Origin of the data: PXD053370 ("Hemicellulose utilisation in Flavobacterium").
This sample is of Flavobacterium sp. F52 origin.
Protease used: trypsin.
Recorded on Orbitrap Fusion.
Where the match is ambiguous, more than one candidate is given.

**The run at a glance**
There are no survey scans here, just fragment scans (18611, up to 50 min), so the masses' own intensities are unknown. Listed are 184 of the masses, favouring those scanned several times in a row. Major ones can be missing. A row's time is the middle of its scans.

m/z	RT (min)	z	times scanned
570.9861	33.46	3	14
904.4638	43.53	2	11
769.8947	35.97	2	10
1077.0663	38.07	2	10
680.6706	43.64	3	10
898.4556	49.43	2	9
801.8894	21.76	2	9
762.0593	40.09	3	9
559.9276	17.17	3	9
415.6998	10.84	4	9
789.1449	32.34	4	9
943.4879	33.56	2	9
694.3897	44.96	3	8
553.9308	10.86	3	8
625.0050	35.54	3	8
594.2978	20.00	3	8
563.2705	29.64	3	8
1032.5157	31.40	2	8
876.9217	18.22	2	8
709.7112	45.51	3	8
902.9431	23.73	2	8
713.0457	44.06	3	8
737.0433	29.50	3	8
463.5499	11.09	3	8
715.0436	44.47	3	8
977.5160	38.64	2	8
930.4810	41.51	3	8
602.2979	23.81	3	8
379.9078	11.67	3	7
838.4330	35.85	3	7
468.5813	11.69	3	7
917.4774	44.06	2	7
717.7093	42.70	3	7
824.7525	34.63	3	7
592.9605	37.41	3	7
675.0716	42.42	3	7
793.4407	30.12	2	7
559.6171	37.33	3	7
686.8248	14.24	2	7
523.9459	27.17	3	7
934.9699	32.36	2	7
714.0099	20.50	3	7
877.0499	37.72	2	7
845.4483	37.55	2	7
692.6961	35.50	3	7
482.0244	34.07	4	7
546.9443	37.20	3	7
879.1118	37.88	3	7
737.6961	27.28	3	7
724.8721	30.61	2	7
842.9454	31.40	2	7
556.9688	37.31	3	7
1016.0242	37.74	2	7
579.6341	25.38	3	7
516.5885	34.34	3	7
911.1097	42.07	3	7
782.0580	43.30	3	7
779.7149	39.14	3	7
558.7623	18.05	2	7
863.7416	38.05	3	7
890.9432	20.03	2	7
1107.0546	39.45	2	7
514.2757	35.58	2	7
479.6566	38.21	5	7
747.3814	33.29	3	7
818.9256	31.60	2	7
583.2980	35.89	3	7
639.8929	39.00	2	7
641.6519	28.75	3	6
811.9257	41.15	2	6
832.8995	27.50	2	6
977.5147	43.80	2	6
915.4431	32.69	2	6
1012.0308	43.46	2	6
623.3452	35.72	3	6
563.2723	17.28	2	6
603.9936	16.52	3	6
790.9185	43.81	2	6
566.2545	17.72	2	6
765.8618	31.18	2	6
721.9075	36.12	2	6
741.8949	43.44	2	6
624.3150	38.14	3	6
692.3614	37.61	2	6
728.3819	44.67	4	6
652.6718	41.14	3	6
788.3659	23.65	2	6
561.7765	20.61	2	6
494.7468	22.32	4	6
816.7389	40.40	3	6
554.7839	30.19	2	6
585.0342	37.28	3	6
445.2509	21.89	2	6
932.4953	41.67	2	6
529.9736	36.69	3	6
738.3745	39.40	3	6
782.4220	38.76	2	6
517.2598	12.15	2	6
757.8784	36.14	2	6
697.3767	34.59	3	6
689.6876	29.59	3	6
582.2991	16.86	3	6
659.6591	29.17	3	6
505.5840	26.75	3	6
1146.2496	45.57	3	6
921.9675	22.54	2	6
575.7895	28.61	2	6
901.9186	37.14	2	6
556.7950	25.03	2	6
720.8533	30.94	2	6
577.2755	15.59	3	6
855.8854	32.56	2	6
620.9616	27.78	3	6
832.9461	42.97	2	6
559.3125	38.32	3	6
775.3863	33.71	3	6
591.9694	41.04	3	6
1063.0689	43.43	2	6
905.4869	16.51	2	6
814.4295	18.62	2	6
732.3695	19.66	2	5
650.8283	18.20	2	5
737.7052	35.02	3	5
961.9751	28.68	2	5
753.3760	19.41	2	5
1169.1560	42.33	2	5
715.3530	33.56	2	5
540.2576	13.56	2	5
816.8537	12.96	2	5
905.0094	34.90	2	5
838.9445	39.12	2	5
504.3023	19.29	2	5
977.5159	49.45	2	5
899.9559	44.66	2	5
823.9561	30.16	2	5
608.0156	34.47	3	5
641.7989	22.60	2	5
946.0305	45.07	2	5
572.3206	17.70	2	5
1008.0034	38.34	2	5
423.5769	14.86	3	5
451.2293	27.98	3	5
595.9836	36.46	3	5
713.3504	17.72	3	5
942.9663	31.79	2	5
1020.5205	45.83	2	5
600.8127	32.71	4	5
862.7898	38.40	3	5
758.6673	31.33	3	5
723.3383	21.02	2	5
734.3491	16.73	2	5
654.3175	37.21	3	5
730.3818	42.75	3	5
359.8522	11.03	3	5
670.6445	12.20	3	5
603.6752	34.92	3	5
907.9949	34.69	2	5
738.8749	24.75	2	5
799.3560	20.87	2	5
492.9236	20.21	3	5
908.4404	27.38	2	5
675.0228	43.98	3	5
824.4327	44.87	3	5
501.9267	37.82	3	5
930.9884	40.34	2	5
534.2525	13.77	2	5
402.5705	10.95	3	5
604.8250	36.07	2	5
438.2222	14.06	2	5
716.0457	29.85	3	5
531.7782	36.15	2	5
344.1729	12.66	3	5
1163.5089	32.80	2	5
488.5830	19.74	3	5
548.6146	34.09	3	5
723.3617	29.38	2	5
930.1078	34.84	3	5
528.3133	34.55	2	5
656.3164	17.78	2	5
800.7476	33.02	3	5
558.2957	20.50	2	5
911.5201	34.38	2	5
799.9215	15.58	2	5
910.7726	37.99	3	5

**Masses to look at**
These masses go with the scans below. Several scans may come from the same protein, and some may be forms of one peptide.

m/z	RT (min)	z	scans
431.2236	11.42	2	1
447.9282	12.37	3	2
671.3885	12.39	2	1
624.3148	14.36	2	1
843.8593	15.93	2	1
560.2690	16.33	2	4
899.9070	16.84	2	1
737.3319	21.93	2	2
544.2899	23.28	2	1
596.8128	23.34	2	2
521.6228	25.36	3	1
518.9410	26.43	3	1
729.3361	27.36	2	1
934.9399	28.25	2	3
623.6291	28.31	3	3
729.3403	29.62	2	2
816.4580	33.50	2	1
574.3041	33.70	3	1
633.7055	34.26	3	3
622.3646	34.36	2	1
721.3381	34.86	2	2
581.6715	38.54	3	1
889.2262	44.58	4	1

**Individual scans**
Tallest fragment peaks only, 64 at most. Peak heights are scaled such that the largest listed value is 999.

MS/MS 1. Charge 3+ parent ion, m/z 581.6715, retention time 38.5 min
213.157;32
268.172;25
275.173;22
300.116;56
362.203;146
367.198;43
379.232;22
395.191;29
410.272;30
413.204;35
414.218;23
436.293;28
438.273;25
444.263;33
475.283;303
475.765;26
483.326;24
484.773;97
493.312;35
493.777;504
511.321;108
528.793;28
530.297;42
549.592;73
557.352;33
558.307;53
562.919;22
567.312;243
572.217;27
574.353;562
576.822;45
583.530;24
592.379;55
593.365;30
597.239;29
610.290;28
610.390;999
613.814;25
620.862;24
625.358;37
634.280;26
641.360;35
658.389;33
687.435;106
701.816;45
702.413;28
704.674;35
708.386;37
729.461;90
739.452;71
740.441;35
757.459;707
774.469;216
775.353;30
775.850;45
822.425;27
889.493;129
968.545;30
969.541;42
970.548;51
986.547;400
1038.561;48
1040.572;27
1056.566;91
Proposed sequence: KPAITVFPDSIVLTNK (near certain, 99%)
Source protein: YokE-like PH domain-containing protein (NU08_0972, A0A444W3D2, Flavobacterium anhuiense)
Fragment annotation: {"b6+": 610.390, "b7+": 757.459, "y5+": 574.353, "y9++": 493.777, "y9+": 986.547, "y4+": 475.283, "y10++": 567.312, "y7+": 774.469, "y3+": 362.203, "y8+": 889.493, "b5+": 511.321, "y6+": 687.435, "y9-H2O++": 484.773, "b10+": 1056.566, "a7+": 729.461, "b7-H2O+": 739.452, "internal PDS": 300.116, "b6-H2O+": 592.379, "y10-H2O++": 558.307, "b10-H2O+": 1038.561, "b11-NH3++": 576.822, "b9+": 969.541, "internal PDSI": 413.204, "b5-H2O+": 493.312, "internal IV": 213.157, "b6-NH3+": 593.365, "y9-H2O+": 968.545, "b4+": 410.272, "b10++": 528.793, "a5+": 483.326, "b7++": 379.232}

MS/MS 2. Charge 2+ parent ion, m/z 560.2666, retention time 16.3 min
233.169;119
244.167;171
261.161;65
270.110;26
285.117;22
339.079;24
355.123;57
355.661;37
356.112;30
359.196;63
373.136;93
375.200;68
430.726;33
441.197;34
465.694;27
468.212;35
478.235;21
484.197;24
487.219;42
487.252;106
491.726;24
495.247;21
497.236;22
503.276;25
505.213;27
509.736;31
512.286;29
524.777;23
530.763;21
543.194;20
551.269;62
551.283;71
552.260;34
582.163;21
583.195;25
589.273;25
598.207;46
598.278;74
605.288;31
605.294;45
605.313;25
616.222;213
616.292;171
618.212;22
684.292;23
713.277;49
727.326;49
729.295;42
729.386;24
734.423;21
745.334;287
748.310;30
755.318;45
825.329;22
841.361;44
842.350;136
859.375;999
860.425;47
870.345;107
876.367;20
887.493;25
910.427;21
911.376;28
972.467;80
Proposed sequence: FLNEEQDPK (near certain, 99%)
Source protein: YokE-like PH domain-containing protein (NU08_0972, A0A444W3D2, Flavobacterium anhuiense)
Fragment annotation: {"y7+": 859.375, "y6+": 745.334, "y5+": 616.292, "y2+": 244.167, "y7-NH3+": 842.350, "a2+": 233.169, "y4+": 487.252, "internal NEE": 373.136, "y8+": 972.467, "y5-H2O+": 598.278, "b3+": 375.200, "b2+": 261.161, "y3+": 359.196, "parent-H2O++": 551.269, "internal NEE-H2O": 355.123, "y6-H2O+": 727.326, "y7-H2O+": 841.361, "b4-NH3+": 487.219, "b7+": 876.367}

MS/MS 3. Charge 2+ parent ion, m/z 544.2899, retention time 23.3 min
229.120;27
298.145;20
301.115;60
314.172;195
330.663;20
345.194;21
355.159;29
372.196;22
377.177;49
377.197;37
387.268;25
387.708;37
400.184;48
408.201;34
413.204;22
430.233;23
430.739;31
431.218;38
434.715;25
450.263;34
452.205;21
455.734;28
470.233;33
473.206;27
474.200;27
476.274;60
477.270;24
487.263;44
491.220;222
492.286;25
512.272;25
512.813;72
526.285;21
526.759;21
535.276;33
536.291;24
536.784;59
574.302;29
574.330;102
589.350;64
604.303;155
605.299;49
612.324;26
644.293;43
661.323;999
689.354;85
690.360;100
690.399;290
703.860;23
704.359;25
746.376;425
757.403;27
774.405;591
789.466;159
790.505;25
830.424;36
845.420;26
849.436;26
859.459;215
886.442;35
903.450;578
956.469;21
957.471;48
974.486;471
Proposed sequence: IAELGLNSDR (near certain, 99%)
Source protein: Exopolyphosphatase (ppx, A0A1G5KMU2, Flavobacterium anhuiense)
Fragment annotation: {"y6+": 661.323, "y7+": 774.405, "y8+": 903.450, "y9+": 974.486, "y4+": 491.220, "b3+": 314.172, "y5+": 604.303, "y3+": 377.177, "y6-NH3+": 644.293, "y7++": 387.708, "y4-H2O+": 473.206, "y9-H2O+": 956.469}

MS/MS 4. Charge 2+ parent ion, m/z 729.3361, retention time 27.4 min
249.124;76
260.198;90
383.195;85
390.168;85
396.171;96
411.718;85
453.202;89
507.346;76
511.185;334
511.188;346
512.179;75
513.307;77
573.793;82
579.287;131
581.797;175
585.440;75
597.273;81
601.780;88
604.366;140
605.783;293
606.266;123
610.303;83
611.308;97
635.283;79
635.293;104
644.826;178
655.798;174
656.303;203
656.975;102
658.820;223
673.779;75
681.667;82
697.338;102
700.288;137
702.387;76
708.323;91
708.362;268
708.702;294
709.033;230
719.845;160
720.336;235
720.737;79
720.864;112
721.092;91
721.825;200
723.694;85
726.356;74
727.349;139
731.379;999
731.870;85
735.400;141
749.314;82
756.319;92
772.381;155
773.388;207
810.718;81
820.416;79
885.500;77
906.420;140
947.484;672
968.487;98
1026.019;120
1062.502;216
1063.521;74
Proposed sequence: FTM(+15.99)DPDMSASVIK (near certain, 99%)
Source protein: Valine--tRNA ligase (valS, A0ABY0LK56, Flavobacterium anhuiense)
Fragment annotation: {"y9+": 947.484, "b4+": 511.185, "parent-H2O++": 720.336, "y10+": 1062.502, "y12++ 13C": 656.303, "y12++": 655.798, "y7+": 735.400, "y6+": 604.366, "parent-CH4SO++": 697.338, "y2+": 260.198, "b2+": 249.124}
Looks chimeric with: HDVQVFIEGPGHVPMHM(+15.99)IK [z=3] - b5+ 579.287, b6+ 726.356, y6+ 772.381, b8+ 968.487

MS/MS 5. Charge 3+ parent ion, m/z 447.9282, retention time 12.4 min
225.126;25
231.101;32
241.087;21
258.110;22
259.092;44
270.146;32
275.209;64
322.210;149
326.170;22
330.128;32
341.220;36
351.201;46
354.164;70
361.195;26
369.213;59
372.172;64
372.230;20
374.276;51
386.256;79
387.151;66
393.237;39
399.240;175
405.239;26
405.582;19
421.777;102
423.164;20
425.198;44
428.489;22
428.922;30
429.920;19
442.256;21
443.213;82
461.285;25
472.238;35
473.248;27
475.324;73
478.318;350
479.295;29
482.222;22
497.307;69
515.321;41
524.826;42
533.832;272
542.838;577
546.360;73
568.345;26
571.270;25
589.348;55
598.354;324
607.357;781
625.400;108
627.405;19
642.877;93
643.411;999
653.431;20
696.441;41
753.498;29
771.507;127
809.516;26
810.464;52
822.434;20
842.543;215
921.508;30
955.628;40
Proposed sequence: GAEELAKPATVKK (near certain, 99%)
Fragment annotation: {"y6+": 643.411, "y11++": 607.357, "y10++": 542.838, "y9++": 478.318, "y11-H2O++": 598.354, "y10-H2O++": 533.832, "y8+": 842.543, "y6++": 322.210, "y7+": 771.507, "y6-H2O+": 625.400, "y8++": 421.777, "y12++": 642.877, "internal AEEL": 443.213, "y7++": 386.256, "y4+": 475.324, "y5+": 546.360, "internal PATVK": 497.307, "b4+": 387.151, "y2+": 275.209, "internal PATV": 369.213, "y3+": 374.276, "internal EE": 259.092, "y9+": 955.628, "internal AEE": 330.128, "internal PAT": 270.146, "y12+++": 428.922, "y7-H2O+": 753.498, "y11+++": 405.239, "b6+": 571.270, "b3+": 258.110, "b5-H2O+": 482.222, "parent-NH3+++": 442.256}

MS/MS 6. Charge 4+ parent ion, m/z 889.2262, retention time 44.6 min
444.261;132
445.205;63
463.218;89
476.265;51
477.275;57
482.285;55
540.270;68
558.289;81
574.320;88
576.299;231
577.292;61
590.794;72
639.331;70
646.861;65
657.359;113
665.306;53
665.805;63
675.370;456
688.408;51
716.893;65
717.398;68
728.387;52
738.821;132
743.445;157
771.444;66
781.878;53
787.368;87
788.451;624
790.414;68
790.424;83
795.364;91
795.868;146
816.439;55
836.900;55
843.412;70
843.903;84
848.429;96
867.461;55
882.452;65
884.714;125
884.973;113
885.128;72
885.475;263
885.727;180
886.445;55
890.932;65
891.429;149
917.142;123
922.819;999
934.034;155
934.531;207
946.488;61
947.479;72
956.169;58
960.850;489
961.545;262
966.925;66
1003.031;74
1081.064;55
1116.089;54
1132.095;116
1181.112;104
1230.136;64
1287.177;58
Proposed sequence: TPYTIVIPPPNVTGVLHMGHMLNNTIQDVLIR (very likely, 90%)
Source protein: Valine--tRNA ligase (valS, A0ABY0LK56, Flavobacterium anhuiense)
Fragment annotation: {"y25+++": 922.819, "b7+": 788.451, "b6+": 675.370, "b5+": 576.299, "y6+": 743.445, "parent-H2O++++": 884.714, "b6-H2O+": 657.359, "parent-NH3++++": 884.973, "y21++": 1181.112, "b4+": 463.218, "internal PYTIV": 574.320, "b22+++": 790.424, "b5-H2O+": 558.289, "y17++": 1003.031, "b4-H2O+": 445.205, "y16++": 946.488, "y19++": 1081.064}

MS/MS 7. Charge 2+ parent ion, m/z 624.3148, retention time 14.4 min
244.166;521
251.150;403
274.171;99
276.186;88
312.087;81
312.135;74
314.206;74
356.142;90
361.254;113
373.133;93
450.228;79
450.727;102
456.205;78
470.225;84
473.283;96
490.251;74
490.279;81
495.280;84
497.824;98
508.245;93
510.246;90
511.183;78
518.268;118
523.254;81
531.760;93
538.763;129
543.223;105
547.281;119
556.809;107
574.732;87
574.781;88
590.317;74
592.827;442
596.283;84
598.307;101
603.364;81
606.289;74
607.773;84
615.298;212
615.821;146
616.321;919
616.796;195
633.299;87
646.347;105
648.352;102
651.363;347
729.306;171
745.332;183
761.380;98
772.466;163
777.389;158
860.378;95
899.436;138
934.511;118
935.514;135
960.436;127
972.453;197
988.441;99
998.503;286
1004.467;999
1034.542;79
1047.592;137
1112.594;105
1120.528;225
Compared with scan 2, this peptide measures about 128.10 Da heavier. Recurring here: scan 2's y2+, y6+ and y8+. Shifted by that mass: that scan's b7+ to 1004.467 (b8+ here).
Proposed sequence: KFLNEEQDPK (very likely, 90%)
Source protein: YokE-like PH domain-containing protein (NU08_0972, A0A444W3D2, Flavobacterium anhuiense)
Fragment annotation: {"b8+": 1004.467, "y2+": 244.166, "y8+": 972.453, "y6+": 745.332, "a3+": 361.254, "b6+": 761.380, "internal NEE": 373.133, "y4-NH3+": 470.225}

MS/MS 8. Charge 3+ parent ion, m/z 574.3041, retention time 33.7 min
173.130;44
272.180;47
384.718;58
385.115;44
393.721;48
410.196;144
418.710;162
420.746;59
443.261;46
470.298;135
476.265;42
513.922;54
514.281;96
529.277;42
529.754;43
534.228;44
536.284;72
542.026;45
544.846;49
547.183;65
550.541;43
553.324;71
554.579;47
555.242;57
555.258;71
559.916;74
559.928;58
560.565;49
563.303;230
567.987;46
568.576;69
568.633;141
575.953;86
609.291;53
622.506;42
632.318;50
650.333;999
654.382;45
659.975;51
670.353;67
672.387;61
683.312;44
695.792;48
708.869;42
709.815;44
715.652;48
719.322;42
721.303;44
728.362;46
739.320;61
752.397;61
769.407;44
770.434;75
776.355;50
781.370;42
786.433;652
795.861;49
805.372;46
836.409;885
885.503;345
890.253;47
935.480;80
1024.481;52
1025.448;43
Proposed sequence: DKILTTNVWSSELSK (near certain, 99%)
Fragment annotation: {"y6+": 650.333, "y7+": 836.409, "b7+": 786.433, "b8+": 885.503, "y5+": 563.303, "y7++": 418.710, "y7-NH3++": 410.196, "parent-NH3+++": 568.633, "b4+": 470.298, "y8+": 935.480, "b6+": 672.387, "b7-H2O++": 384.718, "y6-H2O+": 632.318, "b7++": 393.721, "b8++": 443.261, "b6-H2O+": 654.382, "b7-NH3+": 769.407, "y4+": 476.265}

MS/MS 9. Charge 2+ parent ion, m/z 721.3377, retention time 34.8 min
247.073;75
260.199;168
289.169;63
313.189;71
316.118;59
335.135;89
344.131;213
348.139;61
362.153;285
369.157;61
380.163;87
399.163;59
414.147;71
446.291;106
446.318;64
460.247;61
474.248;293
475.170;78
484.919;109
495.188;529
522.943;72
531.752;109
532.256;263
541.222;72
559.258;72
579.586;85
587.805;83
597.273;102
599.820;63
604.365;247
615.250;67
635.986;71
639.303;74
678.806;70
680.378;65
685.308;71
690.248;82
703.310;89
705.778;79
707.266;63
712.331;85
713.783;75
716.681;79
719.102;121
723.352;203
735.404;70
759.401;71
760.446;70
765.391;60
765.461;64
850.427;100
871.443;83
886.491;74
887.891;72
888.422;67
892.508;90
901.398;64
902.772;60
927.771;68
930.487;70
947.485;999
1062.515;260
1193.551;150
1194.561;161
Compared with scan 4, this peptide measures about 16.00 Da lighter. Shared peaks include scan 4's y2+, y6+, y7+, y9+ and y10+. Shifted by that mass: that scan's b4+ to 495.188.
Proposed sequence: FTMDPDMSASVIK (near certain, 99%)
Source protein: Valine--tRNA ligase (valS, A0ABY0LK56, Flavobacterium anhuiense)
Fragment annotation: {"y9+": 947.485, "b4+": 495.188, "y9++": 474.248, "b3-H2O+": 362.153, "y10+": 1062.515, "y6+": 604.365, "y2+": 260.199, "y11+ 13C": 1194.561, "y11+": 1193.551, "y10++": 531.752, "y4+": 446.291, "y11++": 597.273, "y8+": 850.427, "b3+": 380.163, "parent-H2O++": 712.331, "internal MD": 247.073, "y12-NH3++": 639.303, "y7+": 735.404, "b6+": 707.266}

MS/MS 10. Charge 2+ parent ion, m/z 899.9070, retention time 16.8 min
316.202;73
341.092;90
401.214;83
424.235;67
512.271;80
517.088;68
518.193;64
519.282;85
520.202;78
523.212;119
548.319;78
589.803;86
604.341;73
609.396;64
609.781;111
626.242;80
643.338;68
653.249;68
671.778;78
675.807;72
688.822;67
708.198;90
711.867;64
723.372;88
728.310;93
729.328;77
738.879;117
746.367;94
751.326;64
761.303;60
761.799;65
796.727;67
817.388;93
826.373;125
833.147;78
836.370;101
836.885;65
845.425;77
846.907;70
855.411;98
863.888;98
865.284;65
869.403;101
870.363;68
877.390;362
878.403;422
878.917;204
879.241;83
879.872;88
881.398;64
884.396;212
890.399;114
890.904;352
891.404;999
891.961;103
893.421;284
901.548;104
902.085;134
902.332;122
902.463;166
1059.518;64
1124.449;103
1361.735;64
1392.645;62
Proposed sequence: KNTPYAAQMAAEDC(+57.02)TK (toss-up, 60%)
Source protein: Small ribosomal subunit protein uS11 (rpsK, A0A1G5J9A0, Flavobacterium anhuiense), if the peptide is right
Fragment annotation: {"parent-NH3++": 891.404, "parent-H2O++": 890.904, "y4+": 523.212, "y10+": 1124.449, "y13++": 728.310, "a3+": 316.202}

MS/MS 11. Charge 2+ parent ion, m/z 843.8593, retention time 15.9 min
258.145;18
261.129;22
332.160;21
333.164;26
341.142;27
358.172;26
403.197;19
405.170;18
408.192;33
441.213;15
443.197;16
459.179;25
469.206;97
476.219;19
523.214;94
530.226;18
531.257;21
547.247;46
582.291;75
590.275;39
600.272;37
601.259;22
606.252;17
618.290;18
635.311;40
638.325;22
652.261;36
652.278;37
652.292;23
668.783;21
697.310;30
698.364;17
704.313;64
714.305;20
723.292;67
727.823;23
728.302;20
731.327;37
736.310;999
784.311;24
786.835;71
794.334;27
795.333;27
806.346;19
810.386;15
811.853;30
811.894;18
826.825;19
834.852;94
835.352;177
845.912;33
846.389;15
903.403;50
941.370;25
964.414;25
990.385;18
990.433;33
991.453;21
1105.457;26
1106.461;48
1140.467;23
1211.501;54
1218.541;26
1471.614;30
Proposed sequence: NTPYAAQM(+15.99)AAEDC(+57.02)TK (near certain, 99%)
Source protein: Small ribosomal subunit protein uS11 (rpsK, A0A1G5J9A0, Flavobacterium anhuiense)
Fragment annotation: {"y13++": 736.310, "parent-NH3++": 835.352, "parent-H2O++": 834.852, "y4+": 523.214, "y14++": 786.835, "y6+": 723.292, "y13-CH4SO++": 704.313, "y11+": 1211.501, "b5+": 547.247, "b6-H2O+": 600.272, "y5+": 652.261, "y3+": 408.192, "parent-CH4SO++": 811.853, "y13+": 1471.614, "y7+": 794.334, "y7+ 13C": 795.333, "b4-NH3+": 459.179, "y8+": 941.370, "b9+": 964.414, "y10+": 1140.467, "b6-NH3+": 601.259, "internal PYAAQ": 531.257, "internal PYA": 332.160, "internal PYAA": 403.197, "b4+": 476.219, "b5-NH3+": 530.226, "b6+": 618.290, "y11++": 606.252}

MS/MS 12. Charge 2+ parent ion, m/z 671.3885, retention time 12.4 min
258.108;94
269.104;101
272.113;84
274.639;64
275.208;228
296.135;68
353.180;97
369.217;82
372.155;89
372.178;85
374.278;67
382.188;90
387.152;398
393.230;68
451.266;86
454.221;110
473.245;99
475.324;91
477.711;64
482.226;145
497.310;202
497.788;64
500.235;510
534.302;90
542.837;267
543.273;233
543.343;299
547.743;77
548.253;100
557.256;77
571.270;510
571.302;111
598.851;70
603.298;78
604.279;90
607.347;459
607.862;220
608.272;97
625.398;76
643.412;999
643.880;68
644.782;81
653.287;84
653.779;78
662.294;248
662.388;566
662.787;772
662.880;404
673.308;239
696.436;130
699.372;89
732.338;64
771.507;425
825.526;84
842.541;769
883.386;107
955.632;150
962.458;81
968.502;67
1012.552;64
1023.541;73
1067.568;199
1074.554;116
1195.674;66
The same neutral mass as scan 5, at another charge and at about the same time. Recurring here: that scan's y2+, y3+, y4+, y6+, y7+, y8+, y9+ and y10++.
Proposed sequence: GAEELAKPATVKK (near certain, 99%)
Fragment annotation: {"y6+": 643.412, "y8+": 842.541, "parent-H2O++": 662.388, "b5+": 500.235, "b6+": 571.270, "y7+": 771.507, "parent-NH3++": 662.880, "b4+": 387.152, "y10++ 13C": 543.343, "y10++": 542.837, "a6+": 543.273, "y2+": 275.208, "internal PATVK": 497.310, "b11+": 1067.568, "y9+": 955.632, "b5-H2O+": 482.226, "b3+": 258.108, "y4+": 475.324, "b7+": 699.372, "internal EEL": 372.178, "y8-NH3+": 825.526, "y6-H2O+": 625.398, "y11-NH3++": 598.851, "y3+": 374.278, "b10+": 968.502, "b12+": 1195.674}

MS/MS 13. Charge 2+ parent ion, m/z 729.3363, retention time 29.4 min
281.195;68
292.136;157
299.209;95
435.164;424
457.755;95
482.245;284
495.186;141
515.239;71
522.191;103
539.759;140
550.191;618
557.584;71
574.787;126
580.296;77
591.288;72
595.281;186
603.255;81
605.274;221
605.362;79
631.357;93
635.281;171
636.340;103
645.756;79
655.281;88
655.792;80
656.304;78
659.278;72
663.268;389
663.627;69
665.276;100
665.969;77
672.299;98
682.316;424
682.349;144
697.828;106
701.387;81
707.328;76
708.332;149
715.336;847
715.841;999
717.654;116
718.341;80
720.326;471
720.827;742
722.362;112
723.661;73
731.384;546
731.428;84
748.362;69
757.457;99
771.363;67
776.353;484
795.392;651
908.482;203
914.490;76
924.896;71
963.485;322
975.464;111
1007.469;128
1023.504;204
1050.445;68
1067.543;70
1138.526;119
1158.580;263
Against scan 9, this peptide measures about 16.00 Da heavier. Recurring here: scan 9's b4+. Shifted by that mass, divided by the ion's charge: that scan's y9+ to 963.485, y9++ to 482.245, y10++ to 539.759, y11++ to 605.274.
Proposed sequence: FTMDPDM(+15.99)SASVIK (very likely, 90%)
Source protein: Valine--tRNA ligase (valS, A0ABY0LK56, Flavobacterium anhuiense)
Fragment annotation: {"parent-NH3++": 720.827, "parent-H2O++": 720.326, "y9+": 963.485, "y9++": 482.245, "y11++": 605.274, "b4+": 495.186, "y10++": 539.759, "y12++": 655.792}

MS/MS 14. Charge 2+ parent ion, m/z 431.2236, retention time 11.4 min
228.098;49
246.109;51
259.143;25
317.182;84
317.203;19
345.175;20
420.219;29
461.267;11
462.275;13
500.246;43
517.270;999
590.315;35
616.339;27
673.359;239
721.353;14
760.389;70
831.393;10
Proposed sequence: TSGVPGTSR (near certain, 99%)
Source protein: Large ribosomal subunit protein bL33 (rpmG, A0A0X8C847, Flavobacterium columnare)
Fragment annotation: {"y5+": 517.270, "y7+": 673.359, "a4+": 317.182, "y8+": 760.389, "b3+": 246.109, "b3-H2O+": 228.098, "y5-NH3+": 500.246, "y4+": 420.219, "y6+": 616.339, "y5++": 259.143, "b4+": 345.175}

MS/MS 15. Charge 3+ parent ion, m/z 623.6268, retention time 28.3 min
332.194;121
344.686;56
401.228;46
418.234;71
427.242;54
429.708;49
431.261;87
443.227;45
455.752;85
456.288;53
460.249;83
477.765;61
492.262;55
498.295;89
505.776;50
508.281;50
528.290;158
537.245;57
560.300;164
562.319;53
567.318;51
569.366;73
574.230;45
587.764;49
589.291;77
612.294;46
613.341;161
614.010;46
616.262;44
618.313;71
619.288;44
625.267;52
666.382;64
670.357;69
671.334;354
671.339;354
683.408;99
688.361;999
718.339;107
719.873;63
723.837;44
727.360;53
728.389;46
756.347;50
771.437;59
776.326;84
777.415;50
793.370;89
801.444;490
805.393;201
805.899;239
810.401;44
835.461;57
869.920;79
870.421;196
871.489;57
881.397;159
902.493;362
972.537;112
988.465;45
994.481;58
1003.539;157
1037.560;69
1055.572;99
Proposed sequence: TTLSDEEVIYEEQQGK (very likely, 90%)
Source protein: Valine--tRNA ligase (valS, A0ABY0LK56, Flavobacterium anhuiense)
Fragment annotation: {"y7+": 881.397, "y3+": 332.194, "y6+": 718.339, "b7+": 776.326, "y4+": 460.249, "y5+": 589.291, "y8+": 994.481, "y4-NH3+": 443.227}

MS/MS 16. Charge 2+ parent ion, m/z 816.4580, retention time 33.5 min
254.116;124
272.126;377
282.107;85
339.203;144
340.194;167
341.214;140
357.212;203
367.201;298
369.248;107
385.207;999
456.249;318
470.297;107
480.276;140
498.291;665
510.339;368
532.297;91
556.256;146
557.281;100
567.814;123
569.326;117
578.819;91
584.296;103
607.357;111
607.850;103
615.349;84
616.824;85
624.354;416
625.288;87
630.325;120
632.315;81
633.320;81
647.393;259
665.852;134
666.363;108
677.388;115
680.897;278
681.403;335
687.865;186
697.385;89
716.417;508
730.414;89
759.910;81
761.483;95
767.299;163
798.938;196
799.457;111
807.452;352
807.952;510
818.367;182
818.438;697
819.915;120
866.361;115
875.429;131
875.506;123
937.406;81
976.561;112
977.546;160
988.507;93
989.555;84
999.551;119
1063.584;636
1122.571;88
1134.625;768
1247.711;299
Proposed sequence: EAAIIASTDLHHLIK (near certain, 99%)
Source protein: Exopolyphosphatase (ppx, A0A1G5KMU2, Flavobacterium anhuiense)
Fragment annotation: {"b4+": 385.207, "y10+": 1134.625, "b5+": 498.291, "y9+": 1063.584, "parent-NH3++": 807.952, "y13++": 716.417, "y11++": 624.354, "b3+": 272.126, "y4+": 510.339, "parent-H2O++": 807.452, "y12++ 13C": 681.403, "y11+": 1247.711, "b4-H2O+": 367.201, "y12++": 680.897, "y5+": 647.393, "a4+": 357.212, "b5-H2O+": 480.276, "b3-H2O+": 254.116, "y10++": 567.814, "y7+": 875.506, "b12++": 630.325, "b6+": 569.326, "y8+": 976.561, "internal AAII": 369.248, "a5+": 470.297, "y9++": 532.297, "b11+": 1122.571, "y11-H2O++": 615.349}

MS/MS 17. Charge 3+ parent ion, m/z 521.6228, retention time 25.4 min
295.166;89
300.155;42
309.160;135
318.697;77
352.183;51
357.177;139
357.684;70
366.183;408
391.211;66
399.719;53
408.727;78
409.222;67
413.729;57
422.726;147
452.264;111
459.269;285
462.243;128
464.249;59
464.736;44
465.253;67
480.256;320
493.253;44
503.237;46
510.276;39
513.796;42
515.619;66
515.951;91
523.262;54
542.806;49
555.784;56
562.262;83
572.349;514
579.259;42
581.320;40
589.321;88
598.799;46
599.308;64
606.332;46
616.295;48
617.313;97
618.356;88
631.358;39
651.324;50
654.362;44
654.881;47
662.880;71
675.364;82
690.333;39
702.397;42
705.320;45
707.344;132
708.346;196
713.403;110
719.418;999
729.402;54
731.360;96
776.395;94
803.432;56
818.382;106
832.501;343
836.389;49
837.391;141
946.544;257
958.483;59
Proposed sequence: HTIGAHNIFLGQVR (near certain, 99%)
Source protein: Molybdopterin synthase catalytic subunit (SAMN02927916_2643, A0ABY0LT32, Flavobacterium anhuiense)
Fragment annotation: {"y6+": 719.418, "y5+": 572.349, "b7++": 366.183, "y7+": 832.501, "b5+": 480.256, "y4+": 459.269, "y8+": 946.544, "b8++": 422.726, "b7-H2O++": 357.177, "b6++": 309.160, "b5-H2O+": 462.243, "a5+": 452.264, "y13++": 713.403, "b6+": 617.313, "b7+": 731.360, "parent-NH3+++": 515.951, "a6+": 589.321, "y12++": 662.880, "b4+": 409.222, "b4-H2O+": 391.211, "parent-H2O+++": 515.619, "b6-H2O+": 599.308, "y11++": 606.332, "y12-NH3++": 654.362, "y6-NH3+": 702.397, "b6-H2O++": 300.155, "b11++": 581.320}

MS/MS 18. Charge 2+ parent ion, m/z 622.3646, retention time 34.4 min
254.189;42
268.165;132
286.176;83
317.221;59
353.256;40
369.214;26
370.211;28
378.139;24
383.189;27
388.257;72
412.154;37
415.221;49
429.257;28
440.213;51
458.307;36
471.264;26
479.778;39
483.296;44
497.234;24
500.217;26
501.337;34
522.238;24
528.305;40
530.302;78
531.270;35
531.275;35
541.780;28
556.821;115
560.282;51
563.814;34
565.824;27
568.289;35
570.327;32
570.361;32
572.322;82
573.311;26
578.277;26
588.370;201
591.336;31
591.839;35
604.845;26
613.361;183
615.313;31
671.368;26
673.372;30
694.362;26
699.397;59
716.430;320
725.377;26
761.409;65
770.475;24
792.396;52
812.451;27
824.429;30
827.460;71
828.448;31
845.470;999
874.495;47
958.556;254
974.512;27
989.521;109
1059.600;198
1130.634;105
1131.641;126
Proposed sequence: IATIEQSLAGLK (near certain, 99%)
Source protein: Valine--tRNA ligase (valS, A0ABY0LK56, Flavobacterium anhuiense)
Fragment annotation: {"y8+": 845.470, "y7+": 716.430, "y9+": 958.556, "y6+": 588.370, "y10+": 1059.600, "parent-H2O++": 613.361, "b3-H2O+": 268.165, "y11+ 13C": 1131.641, "y11-H2O++": 556.821, "y11+": 1130.634, "b3+": 286.176, "y10++": 530.302, "y4+": 388.257, "y8-H2O+": 827.460, "y7-NH3+": 699.397, "y3+": 317.221, "internal ATIE": 415.221, "b5+": 528.305, "y9++": 479.778, "y5+": 501.337, "y6-H2O+": 570.361, "y8-NH3+": 828.448, "y11++": 565.824, "y9-NH3++": 471.264, "b7-H2O+": 725.377}

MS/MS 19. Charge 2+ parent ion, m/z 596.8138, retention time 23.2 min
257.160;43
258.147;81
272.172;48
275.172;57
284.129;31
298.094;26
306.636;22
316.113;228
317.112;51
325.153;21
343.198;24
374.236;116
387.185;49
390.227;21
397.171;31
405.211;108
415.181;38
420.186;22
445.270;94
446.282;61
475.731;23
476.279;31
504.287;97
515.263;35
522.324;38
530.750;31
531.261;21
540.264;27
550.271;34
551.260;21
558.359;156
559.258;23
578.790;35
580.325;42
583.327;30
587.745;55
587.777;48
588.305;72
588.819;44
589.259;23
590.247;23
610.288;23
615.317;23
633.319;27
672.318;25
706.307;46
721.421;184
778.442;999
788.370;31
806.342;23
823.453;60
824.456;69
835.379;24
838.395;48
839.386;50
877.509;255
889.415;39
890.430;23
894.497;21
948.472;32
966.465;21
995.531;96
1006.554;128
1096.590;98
Proposed sequence: GEEVGYIAVQK (near certain, 99%)
Source protein: YokE-like PH domain-containing protein (NU08_0972, A0A444W3D2, Flavobacterium anhuiense)
Fragment annotation: {"y7+": 778.442, "y8+": 877.509, "b3+": 316.113, "y6+": 721.421, "y5+": 558.359, "y9+": 1006.554, "y3+": 374.236, "internal GYIA": 405.211, "y4+": 445.270, "y2-NH3+": 258.147, "parent-NH3++": 588.305, "y2+": 275.172, "a4+": 387.185, "y2-H2O+": 257.160, "b4+": 415.181, "b4-H2O+": 397.171}

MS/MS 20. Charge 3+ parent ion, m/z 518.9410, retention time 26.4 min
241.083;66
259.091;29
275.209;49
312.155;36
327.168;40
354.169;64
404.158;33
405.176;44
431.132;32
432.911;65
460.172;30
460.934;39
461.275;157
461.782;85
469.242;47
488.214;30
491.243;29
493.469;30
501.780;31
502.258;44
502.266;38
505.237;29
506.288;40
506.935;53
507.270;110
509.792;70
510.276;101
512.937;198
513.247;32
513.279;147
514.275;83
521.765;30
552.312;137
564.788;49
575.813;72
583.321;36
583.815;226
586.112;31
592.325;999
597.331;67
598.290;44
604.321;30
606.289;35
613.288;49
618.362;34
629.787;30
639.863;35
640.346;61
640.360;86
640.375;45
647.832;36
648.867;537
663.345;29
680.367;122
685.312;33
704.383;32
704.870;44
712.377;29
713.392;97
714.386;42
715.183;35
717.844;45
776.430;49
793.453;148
Proposed sequence: EELFDKLQNYKK (near certain, 99%)
Source protein: YokE-like PH domain-containing protein (NU08_0972, A0A444W3D2, Flavobacterium anhuiense)
Fragment annotation: {"y9++": 592.325, "y10++": 648.867, "y9-NH3++": 583.815, "parent-H2O+++": 512.937, "y7++": 461.275, "y6+": 793.453, "y4+": 552.312, "y5+": 680.367, "y8-NH3++": 510.276, "y11++": 713.392, "y10-NH3++": 640.360, "y8-H2O++": 509.792, "b2-H2O+": 241.083, "y10+++": 432.911, "b3-H2O+": 354.169, "y6-NH3+": 776.430, "y2+": 275.209, "b8++": 502.258, "b11++": 704.870, "y9-H2O++": 583.321, "y10-H2O++": 639.863, "y11-H2O++": 704.383, "y5-NH3+": 663.345, "b2+": 259.091}

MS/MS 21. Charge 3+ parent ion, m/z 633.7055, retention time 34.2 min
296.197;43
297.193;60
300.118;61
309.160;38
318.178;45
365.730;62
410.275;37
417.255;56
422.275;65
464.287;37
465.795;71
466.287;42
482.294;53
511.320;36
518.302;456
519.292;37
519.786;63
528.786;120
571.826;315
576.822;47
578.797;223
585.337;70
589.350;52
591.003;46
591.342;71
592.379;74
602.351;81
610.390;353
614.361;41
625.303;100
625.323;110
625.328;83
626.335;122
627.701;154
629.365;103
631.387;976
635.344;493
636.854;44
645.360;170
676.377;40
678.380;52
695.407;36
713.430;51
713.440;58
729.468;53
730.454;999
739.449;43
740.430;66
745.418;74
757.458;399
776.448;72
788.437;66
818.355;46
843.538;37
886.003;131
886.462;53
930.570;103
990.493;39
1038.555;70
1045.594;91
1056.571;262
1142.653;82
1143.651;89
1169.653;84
Compared with scan 1, this peptide measures about 156.10 Da heavier. Shared peaks include that scan's b4+, b5+, b6+, b7+, b10+ and b10++. Moved by the same mass: that scan's y3+ to 518.302 (y4+ here), y4+ to 631.387 (y5+ here), y5+ to 730.454 (y6+ here), y6+ to 843.538 (y7+ here), y7+ to 930.570 (y8+ here).
Proposed sequence: KPAITVFPDSIVLTNKR (near certain, 99%)
Source protein: YokE-like PH domain-containing protein (NU08_0972, A0A444W3D2, Flavobacterium anhuiense)
Fragment annotation: {"y6+": 730.454, "y5+": 631.387, "y4+": 518.302, "b7+": 757.458, "b6+": 610.390, "y10++": 571.826, "b10+": 1056.571, "y11++": 645.360, "parent-H2O+++": 627.701, "y16++": 886.003, "b10++": 528.786, "internal PAITVF": 629.365, "y8+": 930.570, "y9+": 1045.594, "y10+ 13C": 1143.651, "b11+": 1169.653, "y10+": 1142.653, "b6-H2O+": 592.379, "y13++": 745.418, "y8++": 465.795, "y16+++ 13C": 591.342, "b10-H2O+": 1038.555, "b11++": 585.337, "b7-NH3+": 740.430, "y7++": 422.275, "b10-H2O++": 519.786, "y6++": 365.730, "internal PDS": 300.118, "b3+": 297.193, "y3+": 417.255, "internal PAITV": 482.294, "a7+": 729.468, "y6-NH3+": 713.430, "b11-NH3++": 576.822, "y16+++": 591.003, "y11-NH3++": 636.854, "b7-H2O+": 739.449, "y5-NH3+": 614.361, "y7+": 843.538, "b4+": 410.275, "b5+": 511.320}

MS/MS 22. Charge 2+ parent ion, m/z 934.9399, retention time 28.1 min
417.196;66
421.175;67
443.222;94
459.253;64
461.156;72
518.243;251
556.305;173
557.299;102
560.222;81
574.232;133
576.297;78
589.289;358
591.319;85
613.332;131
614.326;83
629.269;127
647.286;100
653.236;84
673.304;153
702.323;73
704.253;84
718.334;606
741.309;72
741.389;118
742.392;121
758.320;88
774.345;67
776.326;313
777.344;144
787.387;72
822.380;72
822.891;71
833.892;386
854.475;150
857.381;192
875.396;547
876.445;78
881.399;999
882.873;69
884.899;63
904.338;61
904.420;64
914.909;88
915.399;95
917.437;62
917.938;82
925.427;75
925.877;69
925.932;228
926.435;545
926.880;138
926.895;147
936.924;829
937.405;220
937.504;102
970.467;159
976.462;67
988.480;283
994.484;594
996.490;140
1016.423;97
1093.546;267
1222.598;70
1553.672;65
Same neutral mass as scan 15, in a different charge state and at about the same time. Recurring here: scan 15's b7+, y5+, y6+, y7+ and y8+.
Proposed sequence: TTLSDEEVIYEEQQGK (near certain, 99%)
Source protein: Valine--tRNA ligase (valS, A0ABY0LK56, Flavobacterium anhuiense)
Fragment annotation: {"y7+": 881.399, "y6+": 718.334, "y8+": 994.484, "b8+": 875.396, "parent-NH3++": 926.435, "y14++": 833.892, "y5+": 589.289, "b7+": 776.326, "b9+": 988.480, "y9+": 1093.546, "b5+": 518.243, "parent-H2O++": 925.932, "b8-H2O+": 857.381, "b9-H2O+": 970.467, "y13++": 777.344, "b6-H2O+": 629.269, "b6+": 647.286, "y4-NH3+": 443.222, "b7-H2O+": 758.320, "y10+": 1222.598, "y8-H2O+": 976.462, "internal TLSD": 417.196, "y13+": 1553.672}

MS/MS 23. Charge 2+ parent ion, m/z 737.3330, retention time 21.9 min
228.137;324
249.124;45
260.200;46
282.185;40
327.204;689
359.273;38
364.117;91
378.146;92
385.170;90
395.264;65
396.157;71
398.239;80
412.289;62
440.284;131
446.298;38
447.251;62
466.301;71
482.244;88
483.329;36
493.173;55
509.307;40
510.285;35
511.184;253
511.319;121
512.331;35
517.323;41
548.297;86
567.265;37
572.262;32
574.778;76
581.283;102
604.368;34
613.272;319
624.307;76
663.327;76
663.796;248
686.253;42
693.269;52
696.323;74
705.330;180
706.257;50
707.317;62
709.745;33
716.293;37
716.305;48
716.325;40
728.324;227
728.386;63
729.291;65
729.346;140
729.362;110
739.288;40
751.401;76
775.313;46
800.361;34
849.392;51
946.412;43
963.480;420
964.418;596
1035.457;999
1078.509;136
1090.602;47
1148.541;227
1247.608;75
Relative to scan 13, the neutral mass is about 15.99 Da heavier. Recurring here: scan 13's y9+ and y9++. Moved by the same mass, divided by the ion's charge: scan 13's b4+ to 511.184, y11++ to 613.272, y12++ to 663.796.
Proposed sequence: FTM(+15.99)DPDM(+15.99)SASVIK (near certain, 99%)
Source protein: Valine--tRNA ligase (valS, A0ABY0LK56, Flavobacterium anhuiense)
Fragment annotation: {"y9+": 963.480, "y11++": 613.272, "b4+": 511.184, "y12++": 663.796, "parent-H2O++": 728.324, "parent-CH4SO++": 705.330, "y10+": 1078.509, "b3-H2O+": 378.146, "internal TM(+15.99)D": 364.117, "y9++": 482.244, "y7+": 751.401, "b3+": 396.157, "b4-H2O+": 493.173, "y8-NH3+": 849.392, "y2+": 260.200, "b2+": 249.124, "y4+": 446.298, "y6+": 604.368}

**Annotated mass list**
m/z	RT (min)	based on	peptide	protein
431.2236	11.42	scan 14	TSGVPGTSR	rpmG
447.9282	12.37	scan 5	GAEELAKPATVKK	-
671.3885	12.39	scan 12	GAEELAKPATVKK	-
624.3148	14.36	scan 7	KFLNEEQDPK	YokE-like PH domain-containing protein (A0A444W3D2)
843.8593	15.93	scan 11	NTPYAAQM(+15.99)AAEDC(+57.02)TK	rpsK
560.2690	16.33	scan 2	FLNEEQDPK	YokE-like PH domain-containing protein (A0A444W3D2)
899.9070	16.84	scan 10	KNTPYAAQMAAEDC(+57.02)TK (uncertain)	rpsK, if the peptide is right
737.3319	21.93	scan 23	FTM(+15.99)DPDM(+15.99)SASVIK	valS
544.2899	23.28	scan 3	IAELGLNSDR	ppx
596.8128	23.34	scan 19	GEEVGYIAVQK	YokE-like PH domain-containing protein (A0A444W3D2)
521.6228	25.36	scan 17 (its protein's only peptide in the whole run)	HTIGAHNIFLGQVR	Molybdopterin synthase catalytic subunit (A0ABY0LT32) (rests on one peptide)
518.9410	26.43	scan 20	EELFDKLQNYKK	YokE-like PH domain-containing protein (A0A444W3D2)
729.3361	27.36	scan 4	FTM(+15.99)DPDMSASVIK	valS
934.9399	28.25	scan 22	TTLSDEEVIYEEQQGK	valS
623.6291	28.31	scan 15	TTLSDEEVIYEEQQGK	valS
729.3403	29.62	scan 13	FTMDPDM(+15.99)SASVIK	valS
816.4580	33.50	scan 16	EAAIIASTDLHHLIK	ppx
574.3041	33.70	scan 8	DKILTTNVWSSELSK	-
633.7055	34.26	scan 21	KPAITVFPDSIVLTNKR	YokE-like PH domain-containing protein (A0A444W3D2)
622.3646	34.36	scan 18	IATIEQSLAGLK	valS
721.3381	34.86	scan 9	FTMDPDMSASVIK	valS
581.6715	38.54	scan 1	KPAITVFPDSIVLTNK	YokE-like PH domain-containing protein (A0A444W3D2)
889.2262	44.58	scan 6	TPYTIVIPPPNVTGVLHMGHMLNNTIQDVLIR	valS

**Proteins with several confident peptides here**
- Scans 1, 2, 7, 19, 20 and 21: 6 peptides of YokE-like PH domain-containing protein (NU08_0972, A0A444W3D2, Flavobacterium anhuiense). These scans cover residues 7-16, 32-59 and 200-211 of its 234 residues.
- Scans 3 and 16: 2 peptides of Exopolyphosphatase (ppx, A0A1G5KMU2, Flavobacterium anhuiense). These scans cover residues 120-134 and 244-253 of its 296 residues.
- Scans 4, 6, 9, 13, 15, 18, 22 and 23: 4 peptides of Valine--tRNA ligase (valS, A0ABY0LK56, Flavobacterium anhuiense). These scans cover residues 34-65, 143-155, 181-196 and 866-877 of its 877 residues.